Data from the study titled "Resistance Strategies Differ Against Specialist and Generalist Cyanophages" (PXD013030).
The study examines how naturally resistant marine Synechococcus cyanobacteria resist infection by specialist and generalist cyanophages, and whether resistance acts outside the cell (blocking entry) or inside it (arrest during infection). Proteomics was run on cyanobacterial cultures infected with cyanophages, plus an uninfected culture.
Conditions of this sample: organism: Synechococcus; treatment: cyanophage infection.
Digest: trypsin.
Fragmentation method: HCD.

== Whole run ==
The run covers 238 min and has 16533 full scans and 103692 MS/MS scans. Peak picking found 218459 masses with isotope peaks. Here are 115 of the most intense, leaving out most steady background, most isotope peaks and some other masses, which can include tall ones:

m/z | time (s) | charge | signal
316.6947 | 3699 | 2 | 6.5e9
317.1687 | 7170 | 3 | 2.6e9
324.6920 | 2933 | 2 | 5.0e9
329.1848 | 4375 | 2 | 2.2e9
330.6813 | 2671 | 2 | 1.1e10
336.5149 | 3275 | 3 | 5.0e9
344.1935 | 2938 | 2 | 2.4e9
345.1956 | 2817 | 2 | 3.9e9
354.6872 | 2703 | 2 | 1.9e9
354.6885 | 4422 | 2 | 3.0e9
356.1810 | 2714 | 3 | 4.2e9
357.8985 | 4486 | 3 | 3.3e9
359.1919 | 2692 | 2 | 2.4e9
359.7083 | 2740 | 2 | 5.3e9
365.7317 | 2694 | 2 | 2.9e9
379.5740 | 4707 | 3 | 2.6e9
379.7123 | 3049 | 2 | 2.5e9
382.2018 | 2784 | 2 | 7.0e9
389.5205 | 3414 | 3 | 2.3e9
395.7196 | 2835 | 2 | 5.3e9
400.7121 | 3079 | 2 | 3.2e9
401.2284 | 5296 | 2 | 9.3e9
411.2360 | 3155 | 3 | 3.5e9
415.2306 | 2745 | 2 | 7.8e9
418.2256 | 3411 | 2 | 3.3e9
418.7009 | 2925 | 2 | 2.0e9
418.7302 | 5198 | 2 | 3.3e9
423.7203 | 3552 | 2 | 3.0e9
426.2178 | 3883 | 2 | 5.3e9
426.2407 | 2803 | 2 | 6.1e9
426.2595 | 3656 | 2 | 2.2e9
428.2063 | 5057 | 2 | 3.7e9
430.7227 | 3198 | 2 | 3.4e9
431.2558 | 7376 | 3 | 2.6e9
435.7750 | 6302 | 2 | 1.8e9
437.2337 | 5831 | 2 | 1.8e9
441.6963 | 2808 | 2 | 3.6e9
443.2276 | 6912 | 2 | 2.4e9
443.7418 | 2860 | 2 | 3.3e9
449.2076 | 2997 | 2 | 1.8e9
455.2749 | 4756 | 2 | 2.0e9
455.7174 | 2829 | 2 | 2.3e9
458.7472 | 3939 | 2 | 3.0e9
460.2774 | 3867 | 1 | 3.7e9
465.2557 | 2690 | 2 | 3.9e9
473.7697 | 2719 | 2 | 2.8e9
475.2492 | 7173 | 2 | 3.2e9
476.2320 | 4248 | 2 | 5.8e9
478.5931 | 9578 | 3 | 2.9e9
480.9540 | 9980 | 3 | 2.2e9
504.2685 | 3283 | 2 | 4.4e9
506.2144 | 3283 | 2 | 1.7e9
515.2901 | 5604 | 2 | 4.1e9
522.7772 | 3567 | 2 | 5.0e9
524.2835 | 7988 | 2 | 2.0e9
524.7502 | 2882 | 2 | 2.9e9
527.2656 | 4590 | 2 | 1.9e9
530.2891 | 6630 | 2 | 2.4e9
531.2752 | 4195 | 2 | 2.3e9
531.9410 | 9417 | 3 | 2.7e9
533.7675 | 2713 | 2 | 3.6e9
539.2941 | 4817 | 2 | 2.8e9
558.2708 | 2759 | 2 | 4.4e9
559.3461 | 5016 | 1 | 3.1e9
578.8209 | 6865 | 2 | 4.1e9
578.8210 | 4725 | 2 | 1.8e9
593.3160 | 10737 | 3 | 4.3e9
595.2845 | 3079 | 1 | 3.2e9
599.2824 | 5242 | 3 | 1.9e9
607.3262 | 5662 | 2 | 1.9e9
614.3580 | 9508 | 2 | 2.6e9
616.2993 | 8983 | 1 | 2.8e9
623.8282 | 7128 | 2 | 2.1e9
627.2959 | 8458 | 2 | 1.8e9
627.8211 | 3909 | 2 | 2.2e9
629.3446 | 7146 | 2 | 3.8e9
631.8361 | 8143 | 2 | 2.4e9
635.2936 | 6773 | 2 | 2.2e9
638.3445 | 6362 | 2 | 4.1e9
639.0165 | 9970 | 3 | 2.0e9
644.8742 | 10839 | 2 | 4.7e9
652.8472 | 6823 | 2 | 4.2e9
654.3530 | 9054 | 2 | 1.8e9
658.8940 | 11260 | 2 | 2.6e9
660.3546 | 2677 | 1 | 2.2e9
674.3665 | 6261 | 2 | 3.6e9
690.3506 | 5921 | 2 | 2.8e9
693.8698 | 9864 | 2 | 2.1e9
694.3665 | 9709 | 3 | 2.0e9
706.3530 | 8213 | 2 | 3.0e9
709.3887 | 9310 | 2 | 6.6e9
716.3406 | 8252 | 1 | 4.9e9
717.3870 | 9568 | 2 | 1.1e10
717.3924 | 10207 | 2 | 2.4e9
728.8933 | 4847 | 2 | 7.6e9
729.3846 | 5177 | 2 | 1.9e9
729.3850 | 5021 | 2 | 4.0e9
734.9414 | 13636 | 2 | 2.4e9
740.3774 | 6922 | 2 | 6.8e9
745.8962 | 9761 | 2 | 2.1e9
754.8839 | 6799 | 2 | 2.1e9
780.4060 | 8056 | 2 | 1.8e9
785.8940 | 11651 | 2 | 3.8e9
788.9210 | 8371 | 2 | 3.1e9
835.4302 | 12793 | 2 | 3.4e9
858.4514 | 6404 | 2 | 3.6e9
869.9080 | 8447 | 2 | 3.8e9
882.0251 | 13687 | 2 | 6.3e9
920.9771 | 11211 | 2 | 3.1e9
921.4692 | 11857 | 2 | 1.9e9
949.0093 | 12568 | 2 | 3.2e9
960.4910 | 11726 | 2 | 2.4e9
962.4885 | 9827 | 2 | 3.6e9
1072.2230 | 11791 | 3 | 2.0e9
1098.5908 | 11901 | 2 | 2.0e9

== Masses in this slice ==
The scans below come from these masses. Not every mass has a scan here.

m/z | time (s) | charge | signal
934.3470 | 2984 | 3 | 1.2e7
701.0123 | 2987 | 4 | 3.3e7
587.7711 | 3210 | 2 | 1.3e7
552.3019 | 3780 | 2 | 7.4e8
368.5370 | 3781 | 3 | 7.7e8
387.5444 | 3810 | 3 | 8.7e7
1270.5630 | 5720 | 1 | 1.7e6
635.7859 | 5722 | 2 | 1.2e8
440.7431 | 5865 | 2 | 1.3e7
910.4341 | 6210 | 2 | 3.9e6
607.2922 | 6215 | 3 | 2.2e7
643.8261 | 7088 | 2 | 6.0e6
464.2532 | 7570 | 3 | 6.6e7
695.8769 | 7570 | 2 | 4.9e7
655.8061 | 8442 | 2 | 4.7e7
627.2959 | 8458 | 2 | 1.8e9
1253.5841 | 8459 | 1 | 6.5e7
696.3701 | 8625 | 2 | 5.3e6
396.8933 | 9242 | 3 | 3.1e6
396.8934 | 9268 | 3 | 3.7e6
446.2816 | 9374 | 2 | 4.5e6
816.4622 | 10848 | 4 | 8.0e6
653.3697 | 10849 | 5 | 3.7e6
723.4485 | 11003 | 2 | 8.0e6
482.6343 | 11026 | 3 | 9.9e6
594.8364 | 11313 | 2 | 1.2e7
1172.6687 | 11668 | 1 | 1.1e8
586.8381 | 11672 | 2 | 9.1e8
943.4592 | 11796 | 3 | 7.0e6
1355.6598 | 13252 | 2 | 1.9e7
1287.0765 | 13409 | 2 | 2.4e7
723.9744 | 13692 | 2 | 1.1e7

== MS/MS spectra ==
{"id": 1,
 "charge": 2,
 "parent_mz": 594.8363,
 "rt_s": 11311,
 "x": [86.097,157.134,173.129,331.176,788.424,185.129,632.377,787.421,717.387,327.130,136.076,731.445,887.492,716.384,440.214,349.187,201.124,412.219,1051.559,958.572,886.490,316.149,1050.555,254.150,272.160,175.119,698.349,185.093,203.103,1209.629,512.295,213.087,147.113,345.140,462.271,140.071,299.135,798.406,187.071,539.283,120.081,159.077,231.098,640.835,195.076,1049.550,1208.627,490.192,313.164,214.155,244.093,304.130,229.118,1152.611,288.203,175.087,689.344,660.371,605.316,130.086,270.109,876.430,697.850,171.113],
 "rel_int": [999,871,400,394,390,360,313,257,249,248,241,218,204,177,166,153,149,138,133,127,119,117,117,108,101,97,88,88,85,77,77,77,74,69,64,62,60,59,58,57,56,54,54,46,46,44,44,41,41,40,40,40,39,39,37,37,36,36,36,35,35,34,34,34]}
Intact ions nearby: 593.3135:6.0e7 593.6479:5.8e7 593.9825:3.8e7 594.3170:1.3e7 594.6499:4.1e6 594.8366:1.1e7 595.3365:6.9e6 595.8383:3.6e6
Rank 1: ETGGLVGLIW[Oxidation]K (90%)
Labelled peaks: 86.097 is imm(L/I); 130.086 is y1-NH3; 147.113 is y1; 203.103 is a2; 213.087 is b2-H2O; 231.098 is b2; 270.109 is b3-H2O; 327.130 is b4-H2O; 331.176 is y2-H2O; 345.140 is b4; 349.187 is y2; 440.214 is b5-H2O; 462.271 is y3; 539.283 is b6-H2O; 632.377 is y5; 731.445 is y6; 958.572 is y9

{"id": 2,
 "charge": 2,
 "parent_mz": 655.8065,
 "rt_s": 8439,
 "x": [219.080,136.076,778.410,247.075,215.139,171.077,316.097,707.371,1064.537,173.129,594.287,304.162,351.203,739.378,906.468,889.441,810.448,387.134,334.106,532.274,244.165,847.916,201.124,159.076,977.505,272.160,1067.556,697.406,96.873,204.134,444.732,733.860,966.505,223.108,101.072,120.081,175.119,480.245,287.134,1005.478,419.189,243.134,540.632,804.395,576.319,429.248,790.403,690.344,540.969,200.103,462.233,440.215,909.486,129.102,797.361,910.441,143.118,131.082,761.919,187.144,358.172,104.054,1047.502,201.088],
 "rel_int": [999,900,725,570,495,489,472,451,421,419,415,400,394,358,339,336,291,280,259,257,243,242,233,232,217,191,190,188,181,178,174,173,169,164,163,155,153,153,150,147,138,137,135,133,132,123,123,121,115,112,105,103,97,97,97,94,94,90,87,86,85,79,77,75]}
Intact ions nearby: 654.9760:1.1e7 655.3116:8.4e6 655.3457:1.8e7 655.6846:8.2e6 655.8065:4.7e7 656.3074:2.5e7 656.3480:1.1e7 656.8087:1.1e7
Rank 1: unidentified

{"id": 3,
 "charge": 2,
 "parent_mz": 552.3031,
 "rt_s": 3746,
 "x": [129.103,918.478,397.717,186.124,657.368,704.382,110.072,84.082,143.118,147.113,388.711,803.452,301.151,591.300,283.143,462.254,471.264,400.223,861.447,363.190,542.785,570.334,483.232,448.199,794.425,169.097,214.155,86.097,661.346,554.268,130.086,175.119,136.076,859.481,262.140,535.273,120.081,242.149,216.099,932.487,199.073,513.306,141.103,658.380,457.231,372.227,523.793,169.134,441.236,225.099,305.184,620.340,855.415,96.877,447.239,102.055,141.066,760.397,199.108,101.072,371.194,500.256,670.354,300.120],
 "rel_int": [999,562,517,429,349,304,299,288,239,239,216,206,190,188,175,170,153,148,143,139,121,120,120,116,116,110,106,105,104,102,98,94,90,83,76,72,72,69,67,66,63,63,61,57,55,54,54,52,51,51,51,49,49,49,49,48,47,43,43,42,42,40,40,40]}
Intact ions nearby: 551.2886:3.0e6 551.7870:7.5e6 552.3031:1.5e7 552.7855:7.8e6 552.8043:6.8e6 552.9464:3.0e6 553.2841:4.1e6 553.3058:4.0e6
Rank 1: GKDVIEVTDK (99%)
Labelled peaks: 84.082 is imm(K-NH3); 86.097 is imm(L/I); 102.055 is imm(E); 129.103 is y1-H2O; 130.086 is y1-NH3; 147.113 is y1; 169.097 is b2-NH3; 186.124 is b2; 262.140 is y2; 283.143 is b3-H2O; 301.151 is b3; 363.190 is y3; 372.227 is a4; 400.223 is b4; 457.231 is internal DVIE; 462.254 is y4; 513.306 is b5; 523.793 is y9++; 591.300 is y5; 704.382 is y6; 803.452 is y7; 918.478 is y8

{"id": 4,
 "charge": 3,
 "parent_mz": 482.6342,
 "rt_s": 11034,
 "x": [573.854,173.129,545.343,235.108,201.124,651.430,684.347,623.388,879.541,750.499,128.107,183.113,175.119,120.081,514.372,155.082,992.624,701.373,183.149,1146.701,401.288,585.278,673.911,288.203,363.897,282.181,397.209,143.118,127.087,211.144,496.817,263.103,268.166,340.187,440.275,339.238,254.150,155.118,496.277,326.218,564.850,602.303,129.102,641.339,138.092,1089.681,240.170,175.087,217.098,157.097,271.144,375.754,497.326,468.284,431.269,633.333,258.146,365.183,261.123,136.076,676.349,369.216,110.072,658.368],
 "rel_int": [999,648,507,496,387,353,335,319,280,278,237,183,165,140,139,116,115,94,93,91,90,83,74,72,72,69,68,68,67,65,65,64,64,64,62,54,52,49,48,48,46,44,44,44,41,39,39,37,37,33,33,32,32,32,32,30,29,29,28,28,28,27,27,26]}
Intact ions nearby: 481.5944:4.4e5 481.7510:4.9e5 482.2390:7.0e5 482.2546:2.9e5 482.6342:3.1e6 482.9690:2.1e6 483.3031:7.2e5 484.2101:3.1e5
Rank 1: VTVGPLEVHLLLR (99%)
Labelled peaks: 110.072 is imm(H); 127.087 is internal GP-CO; 129.102 is internal VG-CO; 155.082 is internal GP; 157.097 is internal VG; 173.129 is a2; 175.119 is y1; 183.113 is b2-H2O; 183.149 is internal PL-CO; 201.124 is b2; 211.144 is internal PL; 254.150 is internal VGP; 258.146 is internal TVG; 268.166 is internal GPL; 282.181 is b3-H2O; 288.203 is y2; 326.218 is y5++; 340.187 is internal PLE; 375.754 is y6++; 397.209 is internal GPLE; 401.288 is y3; 431.269 is y7-H2O++; 440.275 is y7++; 496.817 is y8++; 514.372 is y4; 545.343 is y9++; 564.850 is y10-H2O++; 573.854 is y10++; 623.388 is y11++; 651.430 is y5; 673.911 is y12++; 750.499 is y6; 879.541 is y7; 992.624 is y8; 1089.681 is y9; 1146.701 is y10

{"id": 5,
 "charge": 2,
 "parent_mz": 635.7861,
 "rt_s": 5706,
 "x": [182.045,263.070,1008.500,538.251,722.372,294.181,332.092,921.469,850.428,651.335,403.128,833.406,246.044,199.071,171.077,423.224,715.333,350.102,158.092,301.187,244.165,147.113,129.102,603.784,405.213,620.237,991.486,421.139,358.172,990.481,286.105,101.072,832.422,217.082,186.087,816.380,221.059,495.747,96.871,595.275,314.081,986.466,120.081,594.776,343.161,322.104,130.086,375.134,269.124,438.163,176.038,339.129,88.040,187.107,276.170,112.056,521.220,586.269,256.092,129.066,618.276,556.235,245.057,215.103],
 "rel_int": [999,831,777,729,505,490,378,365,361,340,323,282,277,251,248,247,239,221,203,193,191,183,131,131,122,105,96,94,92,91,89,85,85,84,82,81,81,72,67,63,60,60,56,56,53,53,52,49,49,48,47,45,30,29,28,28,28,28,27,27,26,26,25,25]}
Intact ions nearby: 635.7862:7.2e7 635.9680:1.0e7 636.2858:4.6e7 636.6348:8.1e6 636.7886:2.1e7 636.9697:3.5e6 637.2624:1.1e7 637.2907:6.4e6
Rank 1: DM[Oxidation]SAQALN[Deamidated]EFK (99%)
Labelled peaks: 88.040 is a1; 101.072 is imm(Q); 120.081 is imm(F); 129.102 is y1-H2O; 130.086 is y1-NH3; 147.113 is y1; 199.071 is b2-CH4SO; 245.057 is b2-H2O; 263.070 is b2; 276.170 is y2-H2O; 286.105 is b3-CH4SO; 294.181 is y2; 322.104 is a3; 332.092 is b3-H2O; 350.102 is b3; 358.172 is internal SAQA; 403.128 is b4-H2O; 405.213 is y3-H2O; 421.139 is b4; 423.224 is y3; 495.747 is y9-H2O++; 521.220 is y4-NH3; 538.251 is y4; 556.235 is b6-CH4SO; 603.784 is precursor-CH4SO++; 620.237 is b6; 651.335 is y5; 722.372 is y6; 832.422 is y7-H2O; 833.406 is y7-NH3; 850.428 is y7; 921.469 is y8; 990.481 is y9-H2O; 991.486 is y9-H2O iso1; 1008.500 is y9

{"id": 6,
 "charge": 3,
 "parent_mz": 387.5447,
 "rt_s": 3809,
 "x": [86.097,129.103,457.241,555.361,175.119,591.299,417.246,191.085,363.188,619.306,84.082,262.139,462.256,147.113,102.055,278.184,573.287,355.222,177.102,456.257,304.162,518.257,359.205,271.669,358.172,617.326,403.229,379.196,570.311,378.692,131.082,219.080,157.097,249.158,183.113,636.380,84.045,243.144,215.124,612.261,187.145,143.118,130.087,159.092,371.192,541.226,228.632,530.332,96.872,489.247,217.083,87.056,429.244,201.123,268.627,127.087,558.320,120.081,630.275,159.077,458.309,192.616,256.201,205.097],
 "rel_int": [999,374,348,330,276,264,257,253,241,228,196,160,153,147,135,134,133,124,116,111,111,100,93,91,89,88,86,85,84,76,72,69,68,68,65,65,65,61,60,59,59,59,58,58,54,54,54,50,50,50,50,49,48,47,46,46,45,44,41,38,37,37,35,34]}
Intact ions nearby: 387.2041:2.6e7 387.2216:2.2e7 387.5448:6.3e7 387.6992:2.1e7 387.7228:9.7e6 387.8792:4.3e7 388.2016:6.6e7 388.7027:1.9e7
Compared with scan 3, the neutral mass is about 57.02 Da heavier. Recurring here: scan 3's y1, y2, y3, y4 and y5. Moved by the same mass: scan 3's b2 to 243.144, b3 to 358.172, b4 to 457.241.
Rank 1: [Carbamidomethyl]-GKDVIEVTDK (60%); alternatively GK[Carbamidomethyl]DVIEVTDK (15%); alternatively something unlisted (25%)
Positional isomers that this scan does not fully resolve.
Labelled peaks, taking the likeliest candidate: 84.045 is imm(E-H2O); 84.082 is imm(K-NH3); 86.097 is imm(L/I); 87.056 is a1; 102.055 is imm(E); 129.103 is y1-H2O; 130.087 is y1-NH3; 147.113 is y1; 243.144 is b2; 262.139 is y2; 358.172 is b3; 363.188 is y3; 429.244 is a4; 457.241 is b4; 462.256 is y4; 573.287 is y5-H2O; 591.299 is y5

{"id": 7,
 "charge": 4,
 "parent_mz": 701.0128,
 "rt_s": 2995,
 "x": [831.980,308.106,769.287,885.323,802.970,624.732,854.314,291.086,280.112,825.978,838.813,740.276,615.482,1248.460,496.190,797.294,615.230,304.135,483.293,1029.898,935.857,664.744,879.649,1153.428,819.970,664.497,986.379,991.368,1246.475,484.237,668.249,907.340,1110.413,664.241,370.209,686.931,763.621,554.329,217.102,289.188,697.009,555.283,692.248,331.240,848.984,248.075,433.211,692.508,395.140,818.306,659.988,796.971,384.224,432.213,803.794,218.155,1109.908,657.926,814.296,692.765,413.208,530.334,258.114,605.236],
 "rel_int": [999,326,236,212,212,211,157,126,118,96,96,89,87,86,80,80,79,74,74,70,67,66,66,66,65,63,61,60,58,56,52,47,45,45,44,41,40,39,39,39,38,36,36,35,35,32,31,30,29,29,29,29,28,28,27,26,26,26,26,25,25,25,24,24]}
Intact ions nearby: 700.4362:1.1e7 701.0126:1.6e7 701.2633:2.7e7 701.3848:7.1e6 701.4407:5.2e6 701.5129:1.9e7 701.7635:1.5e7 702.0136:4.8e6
Rank 1: FC[Carbamidomethyl]STSC[Carbamidomethyl]STGHANNEPC[Carbamidomethyl]HGEGSC[Carbamidomethyl]GC[Carbamidomethyl]K (99%)
Labelled peaks: 280.112 is a2; 308.106 is b2; 395.140 is b3; 496.190 is b4; 605.236 is y16+++; 624.732 is y11++; 657.926 is y18+++; 664.241 is y24++++; 664.497 is y24++++ iso1; 664.744 is y24++++ iso2; 668.249 is y6; 686.931 is y19+++; 740.276 is y20+++; 769.287 is y21+++; 797.294 is y7; 802.970 is y22+++; 831.980 is y23+++; 838.813 is y15++; 854.314 is y8; 885.323 is y24+++; 907.340 is y16++; 935.857 is y17++; 986.379 is y18++; 991.368 is y9; 1029.898 is y19++; 1109.908 is y20++; 1110.413 is y20++ iso1; 1153.428 is y21++; 1248.460 is y11

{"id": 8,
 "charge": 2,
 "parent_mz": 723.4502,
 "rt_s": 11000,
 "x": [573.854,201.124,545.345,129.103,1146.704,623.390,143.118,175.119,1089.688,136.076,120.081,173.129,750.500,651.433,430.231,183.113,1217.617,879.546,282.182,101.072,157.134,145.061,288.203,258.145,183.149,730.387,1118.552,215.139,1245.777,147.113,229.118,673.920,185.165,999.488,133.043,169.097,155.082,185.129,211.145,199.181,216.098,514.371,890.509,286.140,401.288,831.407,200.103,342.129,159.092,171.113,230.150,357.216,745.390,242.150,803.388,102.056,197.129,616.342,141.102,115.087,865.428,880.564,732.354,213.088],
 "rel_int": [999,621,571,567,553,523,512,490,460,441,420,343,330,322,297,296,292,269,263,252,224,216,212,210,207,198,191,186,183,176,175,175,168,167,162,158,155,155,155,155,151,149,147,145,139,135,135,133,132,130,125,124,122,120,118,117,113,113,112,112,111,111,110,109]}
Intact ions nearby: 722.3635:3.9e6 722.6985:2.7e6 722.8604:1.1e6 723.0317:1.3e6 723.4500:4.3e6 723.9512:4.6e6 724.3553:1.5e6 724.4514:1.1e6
The same neutral mass as scan 4, at another charge. Shared peaks include that scan's y6, y7, y9, y9++, y10, y10++, y11++ and y12++.
Rank 1: VTVGPLEVHLLLR (99%)
Labelled peaks: 102.056 is imm(E); 155.082 is internal GP; 173.129 is a2; 175.119 is y1; 183.113 is b2-H2O; 183.149 is internal PL-CO; 201.124 is b2; 211.145 is internal PL; 229.118 is internal EV; 258.145 is internal TVG; 282.182 is b3-H2O; 288.203 is y2; 357.216 is b4; 401.288 is y3; 514.371 is y4; 545.345 is y9++; 573.854 is y10++; 623.390 is y11++; 651.433 is y5; 673.920 is y12++; 750.500 is y6; 879.546 is y7; 1089.688 is y9; 1146.704 is y10; 1245.777 is y11

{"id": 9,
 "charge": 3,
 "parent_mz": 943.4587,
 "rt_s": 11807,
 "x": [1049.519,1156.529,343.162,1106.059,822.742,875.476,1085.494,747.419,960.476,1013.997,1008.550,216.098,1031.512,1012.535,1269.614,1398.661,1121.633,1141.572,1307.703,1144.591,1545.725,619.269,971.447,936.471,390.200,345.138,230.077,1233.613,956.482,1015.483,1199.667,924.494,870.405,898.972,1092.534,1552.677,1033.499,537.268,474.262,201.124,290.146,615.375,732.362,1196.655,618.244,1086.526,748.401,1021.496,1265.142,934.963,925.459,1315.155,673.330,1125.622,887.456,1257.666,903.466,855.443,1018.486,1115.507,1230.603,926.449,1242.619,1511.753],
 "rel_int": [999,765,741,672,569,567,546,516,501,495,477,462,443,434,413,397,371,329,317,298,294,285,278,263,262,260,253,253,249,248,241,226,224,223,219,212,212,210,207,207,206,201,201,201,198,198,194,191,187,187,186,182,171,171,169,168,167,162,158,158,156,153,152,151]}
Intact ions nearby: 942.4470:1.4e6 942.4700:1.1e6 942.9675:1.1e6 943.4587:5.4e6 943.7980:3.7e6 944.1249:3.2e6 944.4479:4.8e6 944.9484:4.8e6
Rank 1: TNEW[Oxidation]ALADDSGLEVDALHGAPGLFSAR (90%)
Labelled peaks: 216.098 is b2; 345.138 is b3; 618.244 is b5; 747.419 is y7; 855.443 is y17++; 875.476 is y9; 898.972 is y18++; 956.482 is y19++; 1012.535 is y10; 1013.997 is y20++; 1049.519 is y21++; 1106.059 is y22++; 1125.622 is y11; 1141.572 is y23++; 1196.655 is y12; 1233.613 is y24-H2O++; 1242.619 is y24++

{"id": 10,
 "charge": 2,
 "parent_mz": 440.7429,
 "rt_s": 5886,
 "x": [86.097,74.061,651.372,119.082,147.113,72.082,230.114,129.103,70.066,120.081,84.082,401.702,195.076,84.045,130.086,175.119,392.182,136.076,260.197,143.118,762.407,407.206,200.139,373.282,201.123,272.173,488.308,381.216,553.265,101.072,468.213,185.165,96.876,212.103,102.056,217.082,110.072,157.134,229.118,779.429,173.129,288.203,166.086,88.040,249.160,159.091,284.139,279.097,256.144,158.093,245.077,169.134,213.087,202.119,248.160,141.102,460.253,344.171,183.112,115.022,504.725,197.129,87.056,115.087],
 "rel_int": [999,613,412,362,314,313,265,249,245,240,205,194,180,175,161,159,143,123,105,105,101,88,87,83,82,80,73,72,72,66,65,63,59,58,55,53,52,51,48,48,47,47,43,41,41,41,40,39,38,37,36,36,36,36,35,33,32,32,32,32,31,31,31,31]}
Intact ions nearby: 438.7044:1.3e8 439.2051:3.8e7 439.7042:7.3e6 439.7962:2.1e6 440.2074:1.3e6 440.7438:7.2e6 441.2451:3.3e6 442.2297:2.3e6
Rank 1: TQYDLIK (99%)
Labelled peaks: 74.061 is a1; 84.045 is imm(Q-NH3); 84.082 is imm(K-NH3); 86.097 is imm(L/I); 88.040 is imm(D); 101.072 is imm(Q); 129.103 is y1-H2O; 130.086 is y1-NH3; 136.076 is imm(Y); 147.113 is y1; 201.123 is internal DL-CO; 202.119 is a2; 212.103 is b2-H2O; 213.087 is b2-NH3; 229.118 is internal DL; 230.114 is b2; 260.197 is y2; 279.097 is internal YD; 373.282 is y3; 381.216 is y6-H2O++; 392.182 is internal YDL; 488.308 is y4; 651.372 is y5; 762.407 is y6-NH3; 779.429 is y6

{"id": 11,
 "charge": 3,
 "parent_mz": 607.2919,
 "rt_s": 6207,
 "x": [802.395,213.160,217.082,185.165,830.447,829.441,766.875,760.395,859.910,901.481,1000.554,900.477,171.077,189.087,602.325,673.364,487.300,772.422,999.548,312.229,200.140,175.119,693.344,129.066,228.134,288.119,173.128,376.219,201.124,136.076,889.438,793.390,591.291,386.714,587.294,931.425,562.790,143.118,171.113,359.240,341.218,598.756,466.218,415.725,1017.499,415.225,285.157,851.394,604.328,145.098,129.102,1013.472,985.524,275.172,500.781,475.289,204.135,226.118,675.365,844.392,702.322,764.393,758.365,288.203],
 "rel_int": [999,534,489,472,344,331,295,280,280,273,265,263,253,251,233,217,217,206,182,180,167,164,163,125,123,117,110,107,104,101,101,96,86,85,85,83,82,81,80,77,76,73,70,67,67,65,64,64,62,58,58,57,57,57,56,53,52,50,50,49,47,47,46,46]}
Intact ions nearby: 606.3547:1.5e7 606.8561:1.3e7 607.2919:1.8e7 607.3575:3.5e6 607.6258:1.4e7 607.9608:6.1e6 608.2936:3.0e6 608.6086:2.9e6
Rank 1: TDAFRPDQESADQALR (99%)
Labelled peaks: 175.119 is y1; 189.087 is a2; 217.082 is b2; 288.119 is b3; 288.203 is y2; 359.240 is y3; 466.218 is b8++; 487.300 is y4; 591.291 is b5; 602.325 is y5; 673.364 is y6; 693.344 is y12++; 758.365 is y13-NH3++; 760.395 is y7; 766.875 is y13++; 793.390 is y14-H2O++; 802.395 is y14++; 851.394 is y15-NH3++; 859.910 is y15++; 889.438 is y8; 931.425 is b8; 1017.499 is y9

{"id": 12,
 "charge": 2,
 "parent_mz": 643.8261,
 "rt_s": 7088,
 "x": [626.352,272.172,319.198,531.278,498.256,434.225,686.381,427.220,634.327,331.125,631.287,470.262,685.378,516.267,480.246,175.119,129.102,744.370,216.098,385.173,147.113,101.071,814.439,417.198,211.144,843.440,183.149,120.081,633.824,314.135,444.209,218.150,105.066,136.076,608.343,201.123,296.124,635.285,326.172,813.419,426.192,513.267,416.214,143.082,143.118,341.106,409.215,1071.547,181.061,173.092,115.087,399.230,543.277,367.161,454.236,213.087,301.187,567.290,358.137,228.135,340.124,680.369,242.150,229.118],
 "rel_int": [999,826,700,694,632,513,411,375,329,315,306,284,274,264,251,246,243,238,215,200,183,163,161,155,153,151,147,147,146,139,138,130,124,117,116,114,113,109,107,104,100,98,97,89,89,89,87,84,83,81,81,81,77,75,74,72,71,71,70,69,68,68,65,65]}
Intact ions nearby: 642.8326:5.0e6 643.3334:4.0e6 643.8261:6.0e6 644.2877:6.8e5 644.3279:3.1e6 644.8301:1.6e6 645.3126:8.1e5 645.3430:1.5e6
Rank 1: SQDLVLPM[Oxidation]DPR (99%)
Labelled peaks: 101.071 is imm(Q); 175.119 is y1; 216.098 is b2; 272.172 is y2; 331.125 is b3; 416.214 is a4; 444.209 is b4; 543.277 is b5; 567.290 is y5-CH4SO; 631.287 is y5; 680.369 is y6-CH4SO; 744.370 is y6; 843.440 is y7; 1071.547 is y9

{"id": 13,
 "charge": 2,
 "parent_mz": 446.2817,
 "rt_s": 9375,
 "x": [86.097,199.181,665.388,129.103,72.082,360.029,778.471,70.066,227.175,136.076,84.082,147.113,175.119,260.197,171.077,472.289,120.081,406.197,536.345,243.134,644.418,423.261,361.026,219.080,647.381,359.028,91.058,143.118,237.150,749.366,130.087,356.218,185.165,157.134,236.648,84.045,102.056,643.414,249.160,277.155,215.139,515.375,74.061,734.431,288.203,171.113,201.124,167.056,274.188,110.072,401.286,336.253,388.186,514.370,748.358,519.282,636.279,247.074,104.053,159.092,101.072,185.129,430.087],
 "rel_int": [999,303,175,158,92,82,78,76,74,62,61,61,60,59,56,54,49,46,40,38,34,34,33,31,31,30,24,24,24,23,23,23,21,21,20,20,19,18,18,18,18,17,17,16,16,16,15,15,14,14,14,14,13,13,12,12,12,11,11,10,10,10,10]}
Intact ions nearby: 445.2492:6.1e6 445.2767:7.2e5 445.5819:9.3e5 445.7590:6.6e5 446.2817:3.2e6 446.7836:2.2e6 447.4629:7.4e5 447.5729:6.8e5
Rank 1: LLELYLK (99%)
Labelled peaks: 84.045 is imm(E-H2O); 84.082 is imm(K-NH3); 86.097 is imm(L/I); 102.056 is imm(E); 129.103 is y1-H2O; 130.087 is y1-NH3; 136.076 is imm(Y); 147.113 is y1; 199.181 is a2; 215.139 is internal LE-CO; 227.175 is b2; 243.134 is internal LE; 249.160 is internal LY-CO; 260.197 is y2; 277.155 is internal LY; 356.218 is b3; 388.186 is internal ELY-H2O; 406.197 is internal ELY; 423.261 is y3; 519.282 is internal LELY; 536.345 is y4; 647.381 is y5-H2O; 665.388 is y5; 778.471 is y6

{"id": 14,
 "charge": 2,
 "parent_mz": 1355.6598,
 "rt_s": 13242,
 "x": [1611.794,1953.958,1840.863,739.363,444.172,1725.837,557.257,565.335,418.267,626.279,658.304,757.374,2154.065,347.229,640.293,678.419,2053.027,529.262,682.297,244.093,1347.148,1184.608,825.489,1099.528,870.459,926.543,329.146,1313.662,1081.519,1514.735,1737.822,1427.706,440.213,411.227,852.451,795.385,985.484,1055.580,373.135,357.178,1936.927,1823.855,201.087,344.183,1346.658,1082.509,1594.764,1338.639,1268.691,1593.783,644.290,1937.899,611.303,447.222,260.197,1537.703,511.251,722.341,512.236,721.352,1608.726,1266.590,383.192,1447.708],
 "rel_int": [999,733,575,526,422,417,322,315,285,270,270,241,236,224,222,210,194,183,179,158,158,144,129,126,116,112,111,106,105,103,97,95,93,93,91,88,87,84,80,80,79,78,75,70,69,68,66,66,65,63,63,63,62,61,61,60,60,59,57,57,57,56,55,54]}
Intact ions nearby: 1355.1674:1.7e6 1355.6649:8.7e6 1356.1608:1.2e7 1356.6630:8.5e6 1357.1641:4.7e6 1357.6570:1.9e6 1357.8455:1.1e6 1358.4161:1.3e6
Rank 1: AEQDITVLDNPSNEEETFLFASIK (99%)
Labelled peaks: 201.087 is b2; 244.093 is internal QD; 260.197 is y2; 329.146 is b3; 347.229 is y3; 357.178 is internal QDI; 373.135 is internal EQD; 418.267 is y4; 440.213 is internal LDNP; 444.172 is b4; 529.262 is a5; 557.257 is b5; 565.335 is y5; 640.293 is b6-H2O; 658.304 is b6; 678.419 is y6; 739.363 is b7-H2O; 757.374 is b7; 825.489 is y7; 852.451 is b8-H2O; 870.459 is b8; 926.543 is y8; 985.484 is b9; 1055.580 is y9; 1081.519 is b10-H2O; 1082.509 is b10-NH3; 1099.528 is b10; 1266.590 is b12-NH3; 1313.662 is y11; 1346.658 is precursor-H2O++; 1347.148 is precursor-NH3++; 1427.706 is y12; 1514.735 is y13; 1593.783 is y14-H2O; 1594.764 is y14-NH3; 1611.794 is y14; 1725.837 is y15; 1840.863 is y16; 1936.927 is y17-NH3; 1953.958 is y17; 2053.027 is y18; 2154.065 is y19

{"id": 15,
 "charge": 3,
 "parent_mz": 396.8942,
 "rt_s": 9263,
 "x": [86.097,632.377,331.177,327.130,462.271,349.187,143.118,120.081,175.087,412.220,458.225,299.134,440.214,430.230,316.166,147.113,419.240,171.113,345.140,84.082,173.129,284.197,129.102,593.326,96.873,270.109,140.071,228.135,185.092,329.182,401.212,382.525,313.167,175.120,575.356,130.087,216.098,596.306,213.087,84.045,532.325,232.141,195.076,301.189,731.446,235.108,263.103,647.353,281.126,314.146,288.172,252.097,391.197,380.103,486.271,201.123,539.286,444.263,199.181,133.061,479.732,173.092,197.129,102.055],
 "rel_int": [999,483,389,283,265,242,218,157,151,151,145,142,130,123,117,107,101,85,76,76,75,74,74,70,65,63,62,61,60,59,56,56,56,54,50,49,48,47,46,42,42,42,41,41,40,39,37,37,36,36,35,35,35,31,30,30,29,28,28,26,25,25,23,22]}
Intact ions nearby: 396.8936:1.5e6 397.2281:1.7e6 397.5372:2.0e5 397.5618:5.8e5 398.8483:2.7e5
Same neutral mass as scan 1, in a different charge state, but 34 min earlier. Shared peaks include scan 1's b4, y1, y2, y3, y5 and y6.
Rank 1: ETGGLVGLIW[Oxidation]K (90%)
Labelled peaks: 84.045 is imm(E-H2O); 84.082 is imm(K-NH3); 86.097 is imm(L/I); 102.055 is a1; 129.102 is y1-H2O; 130.087 is y1-NH3; 143.118 is internal GL-CO; 147.113 is y1; 171.113 is internal GL; 213.087 is b2-H2O; 216.098 is internal TGG; 228.135 is internal GGL; 270.109 is b3-H2O; 284.197 is internal GLI; 288.172 is internal IW[Oxidation]-CO; 301.189 is y8+++; 316.166 is internal IW[Oxidation]; 327.130 is b4-H2O; 329.182 is internal TGGL; 331.177 is y2-H2O; 345.140 is b4; 349.187 is y2; 430.230 is a5; 440.214 is b5-H2O; 444.263 is y3-H2O; 458.225 is b5; 462.271 is y3; 486.271 is internal GLIW[Oxidation]; 539.286 is b6-H2O; 575.356 is y4; 596.306 is b7-H2O; 632.377 is y5; 731.446 is y6

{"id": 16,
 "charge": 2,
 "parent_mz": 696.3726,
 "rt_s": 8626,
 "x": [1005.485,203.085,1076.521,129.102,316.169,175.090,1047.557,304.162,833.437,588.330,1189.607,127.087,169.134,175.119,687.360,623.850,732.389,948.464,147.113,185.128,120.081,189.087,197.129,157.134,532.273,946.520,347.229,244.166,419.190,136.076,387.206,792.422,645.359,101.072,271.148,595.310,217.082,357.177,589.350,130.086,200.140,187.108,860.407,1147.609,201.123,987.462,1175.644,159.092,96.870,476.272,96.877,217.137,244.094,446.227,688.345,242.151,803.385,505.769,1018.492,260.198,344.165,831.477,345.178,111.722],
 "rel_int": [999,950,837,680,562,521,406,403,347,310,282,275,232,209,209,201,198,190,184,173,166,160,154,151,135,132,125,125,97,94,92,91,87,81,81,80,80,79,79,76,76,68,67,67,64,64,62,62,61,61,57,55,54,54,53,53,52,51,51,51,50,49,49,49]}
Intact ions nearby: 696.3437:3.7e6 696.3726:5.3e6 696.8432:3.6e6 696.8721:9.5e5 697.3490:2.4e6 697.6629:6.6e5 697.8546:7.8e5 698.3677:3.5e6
Rank 1: no peptide assigned

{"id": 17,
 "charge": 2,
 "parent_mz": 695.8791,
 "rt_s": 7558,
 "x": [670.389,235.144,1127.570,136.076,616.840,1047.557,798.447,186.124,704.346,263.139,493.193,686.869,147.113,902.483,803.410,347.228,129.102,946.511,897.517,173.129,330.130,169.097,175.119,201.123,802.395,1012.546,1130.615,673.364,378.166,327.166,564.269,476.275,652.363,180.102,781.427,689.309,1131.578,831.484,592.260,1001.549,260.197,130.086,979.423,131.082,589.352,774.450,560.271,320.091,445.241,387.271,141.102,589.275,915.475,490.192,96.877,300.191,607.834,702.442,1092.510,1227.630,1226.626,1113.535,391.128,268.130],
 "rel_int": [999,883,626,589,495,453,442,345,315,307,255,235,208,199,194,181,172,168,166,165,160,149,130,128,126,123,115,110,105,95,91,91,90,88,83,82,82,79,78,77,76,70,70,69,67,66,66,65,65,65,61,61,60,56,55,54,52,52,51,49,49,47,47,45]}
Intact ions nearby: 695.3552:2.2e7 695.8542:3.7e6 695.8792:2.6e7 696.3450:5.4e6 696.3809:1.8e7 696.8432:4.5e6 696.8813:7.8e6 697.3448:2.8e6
Rank 1: SAK[Carbamidomethyl]TDEILESLK (90%)
Labelled peaks: 129.102 is y1-H2O; 130.086 is y1-NH3; 131.082 is a2; 147.113 is y1; 260.197 is y2; 327.166 is b3-NH3; 347.228 is y3; 445.241 is b4; 476.275 is y4; 560.271 is b5; 589.352 is y5; 607.834 is y10-H2O++; 616.840 is y10++; 652.363 is y11++; 686.869 is precursor-H2O++; 689.309 is b6; 702.442 is y6; 802.395 is b7; 831.484 is y7; 915.475 is b8; 946.511 is y8; 1047.557 is y9; 1113.535 is b10-H2O; 1226.626 is b11-H2O; 1227.630 is b11-H2O iso1

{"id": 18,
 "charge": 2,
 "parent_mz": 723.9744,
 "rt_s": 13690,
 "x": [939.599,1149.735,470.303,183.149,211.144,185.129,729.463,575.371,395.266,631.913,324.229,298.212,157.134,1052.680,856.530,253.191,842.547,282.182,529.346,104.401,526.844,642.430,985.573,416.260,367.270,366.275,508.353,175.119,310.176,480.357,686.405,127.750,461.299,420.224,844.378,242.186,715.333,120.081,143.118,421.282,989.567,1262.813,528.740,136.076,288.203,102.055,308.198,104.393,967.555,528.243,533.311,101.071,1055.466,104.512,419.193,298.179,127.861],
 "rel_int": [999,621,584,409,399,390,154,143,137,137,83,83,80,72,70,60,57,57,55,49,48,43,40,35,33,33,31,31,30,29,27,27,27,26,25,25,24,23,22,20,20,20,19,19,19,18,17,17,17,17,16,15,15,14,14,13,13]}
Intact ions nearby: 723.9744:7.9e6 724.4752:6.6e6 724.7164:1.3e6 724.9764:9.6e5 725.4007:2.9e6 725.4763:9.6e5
Rank 1: LALPLPLSLLQLR (99%)
Labelled peaks: 101.071 is imm(Q); 157.134 is a2; 175.119 is y1; 183.149 is internal LP-CO; 185.129 is b2; 211.144 is internal LP; 282.182 is internal ALP; 288.203 is y2; 298.212 is b3; 308.198 is internal PLP; 324.229 is internal LPL; 367.270 is a4; 395.266 is b4; 416.260 is y3; 421.282 is internal LPLP; 461.299 is y8-H2O++; 470.303 is y8++; 480.357 is a5; 508.353 is b5; 526.844 is y9++; 529.346 is y4; 575.371 is y10++; 631.913 is y11++; 642.430 is y5; 729.463 is y6; 842.547 is y7; 939.599 is y8; 1052.680 is y9; 1149.735 is y10; 1262.813 is y11

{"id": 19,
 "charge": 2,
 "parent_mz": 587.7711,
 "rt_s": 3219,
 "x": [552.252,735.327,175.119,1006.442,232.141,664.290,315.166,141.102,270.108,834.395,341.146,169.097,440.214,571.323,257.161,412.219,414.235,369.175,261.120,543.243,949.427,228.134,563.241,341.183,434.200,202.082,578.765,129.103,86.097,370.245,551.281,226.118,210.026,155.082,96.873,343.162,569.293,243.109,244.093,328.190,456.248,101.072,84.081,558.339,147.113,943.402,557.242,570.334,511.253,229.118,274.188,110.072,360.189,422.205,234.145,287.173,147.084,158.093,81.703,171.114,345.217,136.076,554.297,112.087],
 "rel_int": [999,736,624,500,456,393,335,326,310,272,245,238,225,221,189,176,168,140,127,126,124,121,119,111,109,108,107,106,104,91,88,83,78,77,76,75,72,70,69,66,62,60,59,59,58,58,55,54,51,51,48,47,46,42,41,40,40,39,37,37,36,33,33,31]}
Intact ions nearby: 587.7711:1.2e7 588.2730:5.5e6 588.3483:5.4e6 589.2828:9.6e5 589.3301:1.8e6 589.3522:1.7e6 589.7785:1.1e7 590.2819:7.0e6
Rank 1: APGDVATESDGR (99%)
Labelled peaks: 112.087 is imm(R-NH3); 141.102 is a2; 155.082 is internal PG; 158.093 is y1-NH3; 169.097 is b2; 171.114 is internal VA; 175.119 is y1; 226.118 is b3; 232.141 is y2; 270.108 is internal PGD; 341.146 is b4; 343.162 is internal GDVA; 369.175 is internal PGDV; 412.219 is a5; 422.205 is b5-H2O; 434.200 is y4; 440.214 is b5; 511.253 is b6; 543.243 is y11-H2O++; 552.252 is y11++; 563.241 is y5; 578.765 is precursor-H2O++; 664.290 is y6; 735.327 is y7; 834.395 is y8; 943.402 is b10; 949.427 is y9; 1006.442 is y10

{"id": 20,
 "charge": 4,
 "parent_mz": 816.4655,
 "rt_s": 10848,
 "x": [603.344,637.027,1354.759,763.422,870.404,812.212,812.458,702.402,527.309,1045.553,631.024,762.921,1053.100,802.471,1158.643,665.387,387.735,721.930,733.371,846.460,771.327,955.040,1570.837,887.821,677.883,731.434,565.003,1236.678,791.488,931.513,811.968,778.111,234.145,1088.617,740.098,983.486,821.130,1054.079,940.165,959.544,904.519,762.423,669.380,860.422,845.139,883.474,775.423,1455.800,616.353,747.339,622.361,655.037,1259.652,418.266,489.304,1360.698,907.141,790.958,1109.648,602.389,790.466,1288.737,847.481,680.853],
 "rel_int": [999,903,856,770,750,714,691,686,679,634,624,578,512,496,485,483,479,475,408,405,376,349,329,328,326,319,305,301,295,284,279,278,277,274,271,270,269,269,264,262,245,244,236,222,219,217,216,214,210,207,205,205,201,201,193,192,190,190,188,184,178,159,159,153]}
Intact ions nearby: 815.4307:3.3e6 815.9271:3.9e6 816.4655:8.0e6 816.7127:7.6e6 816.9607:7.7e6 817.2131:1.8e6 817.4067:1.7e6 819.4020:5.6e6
Rank 1: RPALKPQPEAAAVIHLDTPVLNEAELAAISK (90%)
Labelled peaks: 234.145 is y2; 387.735 is b7-NH3++; 418.266 is y4; 489.304 is y5; 527.309 is b15+++; 565.003 is b16+++; 602.389 is y6; 603.344 is b17+++; 637.027 is b18+++; 665.387 is b13++; 669.380 is b19+++; 677.883 is y13++; 702.402 is b20+++; 721.930 is b14++; 731.434 is y7; 740.098 is b21+++; 778.111 is b22+++; 790.466 is b15++; 791.488 is b7; 802.471 is y8; 811.968 is precursor-H2O++++; 812.212 is precursor-NH3++++; 812.458 is precursor-NH3++++ iso1; 821.130 is b23+++; 887.821 is b25+++; 904.519 is b17++; 931.513 is y9; 955.040 is b18++; 1045.553 is y10; 1053.100 is b20++; 1088.617 is b10; 1109.648 is b21++; 1158.643 is y11; 1236.678 is y24++; 1354.759 is y13; 1455.800 is y14; 1570.837 is y15

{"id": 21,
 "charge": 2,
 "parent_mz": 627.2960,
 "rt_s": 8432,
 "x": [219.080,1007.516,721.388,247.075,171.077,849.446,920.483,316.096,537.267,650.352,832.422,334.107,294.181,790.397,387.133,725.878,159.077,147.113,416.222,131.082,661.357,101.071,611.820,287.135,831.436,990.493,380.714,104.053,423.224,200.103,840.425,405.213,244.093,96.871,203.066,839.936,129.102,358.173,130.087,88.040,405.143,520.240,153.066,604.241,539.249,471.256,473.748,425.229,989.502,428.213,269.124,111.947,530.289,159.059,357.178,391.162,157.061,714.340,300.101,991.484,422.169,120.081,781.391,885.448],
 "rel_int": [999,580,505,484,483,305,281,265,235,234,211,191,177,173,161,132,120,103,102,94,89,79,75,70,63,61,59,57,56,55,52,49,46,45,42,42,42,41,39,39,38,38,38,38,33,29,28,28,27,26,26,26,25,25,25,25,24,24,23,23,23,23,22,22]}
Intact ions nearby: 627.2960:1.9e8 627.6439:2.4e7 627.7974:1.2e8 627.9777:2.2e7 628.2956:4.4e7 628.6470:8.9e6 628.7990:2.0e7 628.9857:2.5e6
Relative to scan 5, this peptide measures about 16.98 Da lighter. The peaks in common include that scan's y1, y2 and y3.
Rank 1: DMSAQALNEFK (99%)
Labelled peaks: 88.040 is a1; 101.071 is imm(Q); 104.053 is imm(M); 120.081 is imm(F); 129.102 is y1-H2O; 130.087 is y1-NH3; 131.082 is internal SA-CO; 147.113 is y1; 159.077 is internal SA; 200.103 is internal AQ; 219.080 is a2; 244.093 is internal NE; 247.075 is b2; 269.124 is internal SAQ-H2O; 287.135 is internal SAQ; 294.181 is y2; 316.096 is b3-H2O; 334.107 is b3; 357.178 is internal LNE; 358.173 is internal SAQA; 387.133 is b4-H2O; 391.162 is internal NEF; 405.143 is b4; 405.213 is y3-H2O; 416.222 is y7-H2O++; 423.224 is y3; 425.229 is y7++; 428.213 is internal ALNE; 520.240 is y4-NH3; 537.267 is y4; 604.241 is b6; 650.352 is y5; 721.388 is y6; 831.436 is y7-H2O; 832.422 is y7-NH3; 849.446 is y7; 920.483 is y8; 989.502 is y9-H2O; 990.493 is y9-NH3; 1007.516 is y9

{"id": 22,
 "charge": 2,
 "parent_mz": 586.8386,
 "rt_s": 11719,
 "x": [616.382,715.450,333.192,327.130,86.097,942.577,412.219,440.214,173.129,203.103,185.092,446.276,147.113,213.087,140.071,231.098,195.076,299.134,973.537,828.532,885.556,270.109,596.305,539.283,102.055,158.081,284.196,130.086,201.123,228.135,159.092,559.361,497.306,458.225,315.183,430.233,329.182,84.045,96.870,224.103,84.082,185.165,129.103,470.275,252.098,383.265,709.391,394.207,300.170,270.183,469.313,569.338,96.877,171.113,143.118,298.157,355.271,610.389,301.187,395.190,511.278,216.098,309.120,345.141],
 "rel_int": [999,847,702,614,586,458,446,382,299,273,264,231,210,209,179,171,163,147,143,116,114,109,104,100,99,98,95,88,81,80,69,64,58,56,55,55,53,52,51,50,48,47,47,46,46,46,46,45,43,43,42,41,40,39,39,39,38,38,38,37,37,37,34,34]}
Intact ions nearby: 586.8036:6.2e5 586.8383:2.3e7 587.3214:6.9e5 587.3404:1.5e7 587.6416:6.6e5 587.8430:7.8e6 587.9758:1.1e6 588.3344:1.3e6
Against scan 1, this peptide measures about 16.00 Da lighter. Recurring here: scan 1's b2, b4 and y1. Moved by the same mass: scan 1's y2 to 333.192, y3 to 446.276, y5 to 616.382, y6 to 715.450, y9 to 942.577.
Rank 1: ETGGLVGLIWK (99%)
Labelled peaks: 84.045 is imm(E-H2O); 84.082 is imm(K-NH3); 86.097 is imm(L/I); 102.055 is a1; 129.103 is y1-H2O; 130.086 is y1-NH3; 143.118 is internal GL-CO; 147.113 is y1; 159.092 is imm(W); 171.113 is internal GL; 203.103 is a2; 213.087 is b2-H2O; 216.098 is internal TGG; 228.135 is internal GGL; 231.098 is b2; 270.109 is b3-H2O; 270.183 is internal GLV; 284.196 is internal GLI; 300.170 is internal IW; 315.183 is y2-H2O; 327.130 is b4-H2O; 329.182 is internal TGGL; 333.192 is y2; 345.141 is b4; 383.265 is internal LVGL; 430.233 is a5; 440.214 is b5-H2O; 446.276 is y3; 458.225 is b5; 470.275 is internal GLIW; 539.283 is b6-H2O; 559.361 is y4; 596.305 is b7-H2O; 616.382 is y5; 709.391 is b8-H2O; 715.450 is y6; 828.532 is y7; 885.556 is y8; 942.577 is y9

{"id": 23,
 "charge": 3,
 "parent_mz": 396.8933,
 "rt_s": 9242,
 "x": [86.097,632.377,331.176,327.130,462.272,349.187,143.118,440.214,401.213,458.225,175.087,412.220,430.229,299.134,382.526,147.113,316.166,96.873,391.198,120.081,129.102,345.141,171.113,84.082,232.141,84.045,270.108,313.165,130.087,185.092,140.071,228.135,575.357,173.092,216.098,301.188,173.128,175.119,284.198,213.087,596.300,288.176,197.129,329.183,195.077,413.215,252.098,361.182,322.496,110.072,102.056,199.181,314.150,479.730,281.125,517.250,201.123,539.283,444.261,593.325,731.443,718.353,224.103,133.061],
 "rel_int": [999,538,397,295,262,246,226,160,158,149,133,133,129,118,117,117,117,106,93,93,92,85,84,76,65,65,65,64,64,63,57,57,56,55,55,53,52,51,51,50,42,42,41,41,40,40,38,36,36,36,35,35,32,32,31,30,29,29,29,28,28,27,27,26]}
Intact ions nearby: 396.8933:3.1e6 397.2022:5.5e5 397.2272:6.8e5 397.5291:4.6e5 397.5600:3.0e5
Same neutral mass as scan 1, at another charge, but 34 min earlier. Shared peaks include scan 1's b4, y1, y2, y3, y5 and y6.
Rank 1: ETGGLVGLIW[Oxidation]K (90%)
Labelled peaks: 84.045 is imm(E-H2O); 84.082 is imm(K-NH3); 86.097 is imm(L/I); 102.056 is a1; 129.102 is y1-H2O; 130.087 is y1-NH3; 143.118 is internal GL-CO; 147.113 is y1; 171.113 is internal GL; 213.087 is b2-H2O; 216.098 is internal TGG; 228.135 is internal GGL; 270.108 is b3-H2O; 284.198 is internal GLI; 301.188 is y8+++; 316.166 is internal IW[Oxidation]; 327.130 is b4-H2O; 329.183 is internal TGGL; 331.176 is y2-H2O; 345.141 is b4; 349.187 is y2; 430.229 is a5; 440.214 is b5-H2O; 444.261 is y3-H2O; 458.225 is b5; 462.272 is y3; 539.283 is b6-H2O; 575.357 is y4; 596.300 is b7-H2O; 632.377 is y5; 731.443 is y6

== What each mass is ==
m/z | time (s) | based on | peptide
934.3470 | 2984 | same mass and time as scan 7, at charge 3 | FC[Carbamidomethyl]STSC[Carbamidomethyl]STGHANNEPC[Carbamidomethyl]HGEGSC[Carbamidomethyl]GC[Carbamidomethyl]K
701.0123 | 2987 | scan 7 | FC[Carbamidomethyl]STSC[Carbamidomethyl]STGHANNEPC[Carbamidomethyl]HGEGSC[Carbamidomethyl]GC[Carbamidomethyl]K
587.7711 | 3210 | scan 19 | APGDVATESDGR
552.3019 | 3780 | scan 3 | GKDVIEVTDK
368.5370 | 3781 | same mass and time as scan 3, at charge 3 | GKDVIEVTDK
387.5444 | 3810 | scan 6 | [Carbamidomethyl]-GKDVIEVTDK (uncertain)
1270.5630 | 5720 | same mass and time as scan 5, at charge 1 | DM[Oxidation]SAQALN[Deamidated]EFK
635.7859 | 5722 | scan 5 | DM[Oxidation]SAQALN[Deamidated]EFK
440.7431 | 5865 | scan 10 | TQYDLIK
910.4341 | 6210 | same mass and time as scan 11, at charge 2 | TDAFRPDQESADQALR
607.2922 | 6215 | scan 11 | TDAFRPDQESADQALR
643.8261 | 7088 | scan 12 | SQDLVLPM[Oxidation]DPR
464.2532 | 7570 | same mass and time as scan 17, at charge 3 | SAK[Carbamidomethyl]TDEILESLK
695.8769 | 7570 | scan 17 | SAK[Carbamidomethyl]TDEILESLK
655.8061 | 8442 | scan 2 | unassigned
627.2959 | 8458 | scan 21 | DMSAQALNEFK
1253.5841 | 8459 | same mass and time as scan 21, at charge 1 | DMSAQALNEFK
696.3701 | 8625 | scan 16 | unassigned
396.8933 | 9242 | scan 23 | ETGGLVGLIW[Oxidation]K
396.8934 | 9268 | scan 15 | ETGGLVGLIW[Oxidation]K
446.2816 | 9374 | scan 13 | LLELYLK
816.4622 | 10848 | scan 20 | RPALKPQPEAAAVIHLDTPVLNEAELAAISK
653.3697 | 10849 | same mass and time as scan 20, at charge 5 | RPALKPQPEAAAVIHLDTPVLNEAELAAISK
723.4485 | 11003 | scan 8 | VTVGPLEVHLLLR
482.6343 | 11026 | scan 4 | VTVGPLEVHLLLR
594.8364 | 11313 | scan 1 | ETGGLVGLIW[Oxidation]K
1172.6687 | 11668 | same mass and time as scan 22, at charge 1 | ETGGLVGLIWK
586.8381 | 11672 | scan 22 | ETGGLVGLIWK
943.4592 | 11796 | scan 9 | TNEW[Oxidation]ALADDSGLEVDALHGAPGLFSAR
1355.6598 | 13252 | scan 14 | AEQDITVLDNPSNEEETFLFASIK
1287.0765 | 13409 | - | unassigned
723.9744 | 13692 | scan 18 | LALPLPLSLLQLR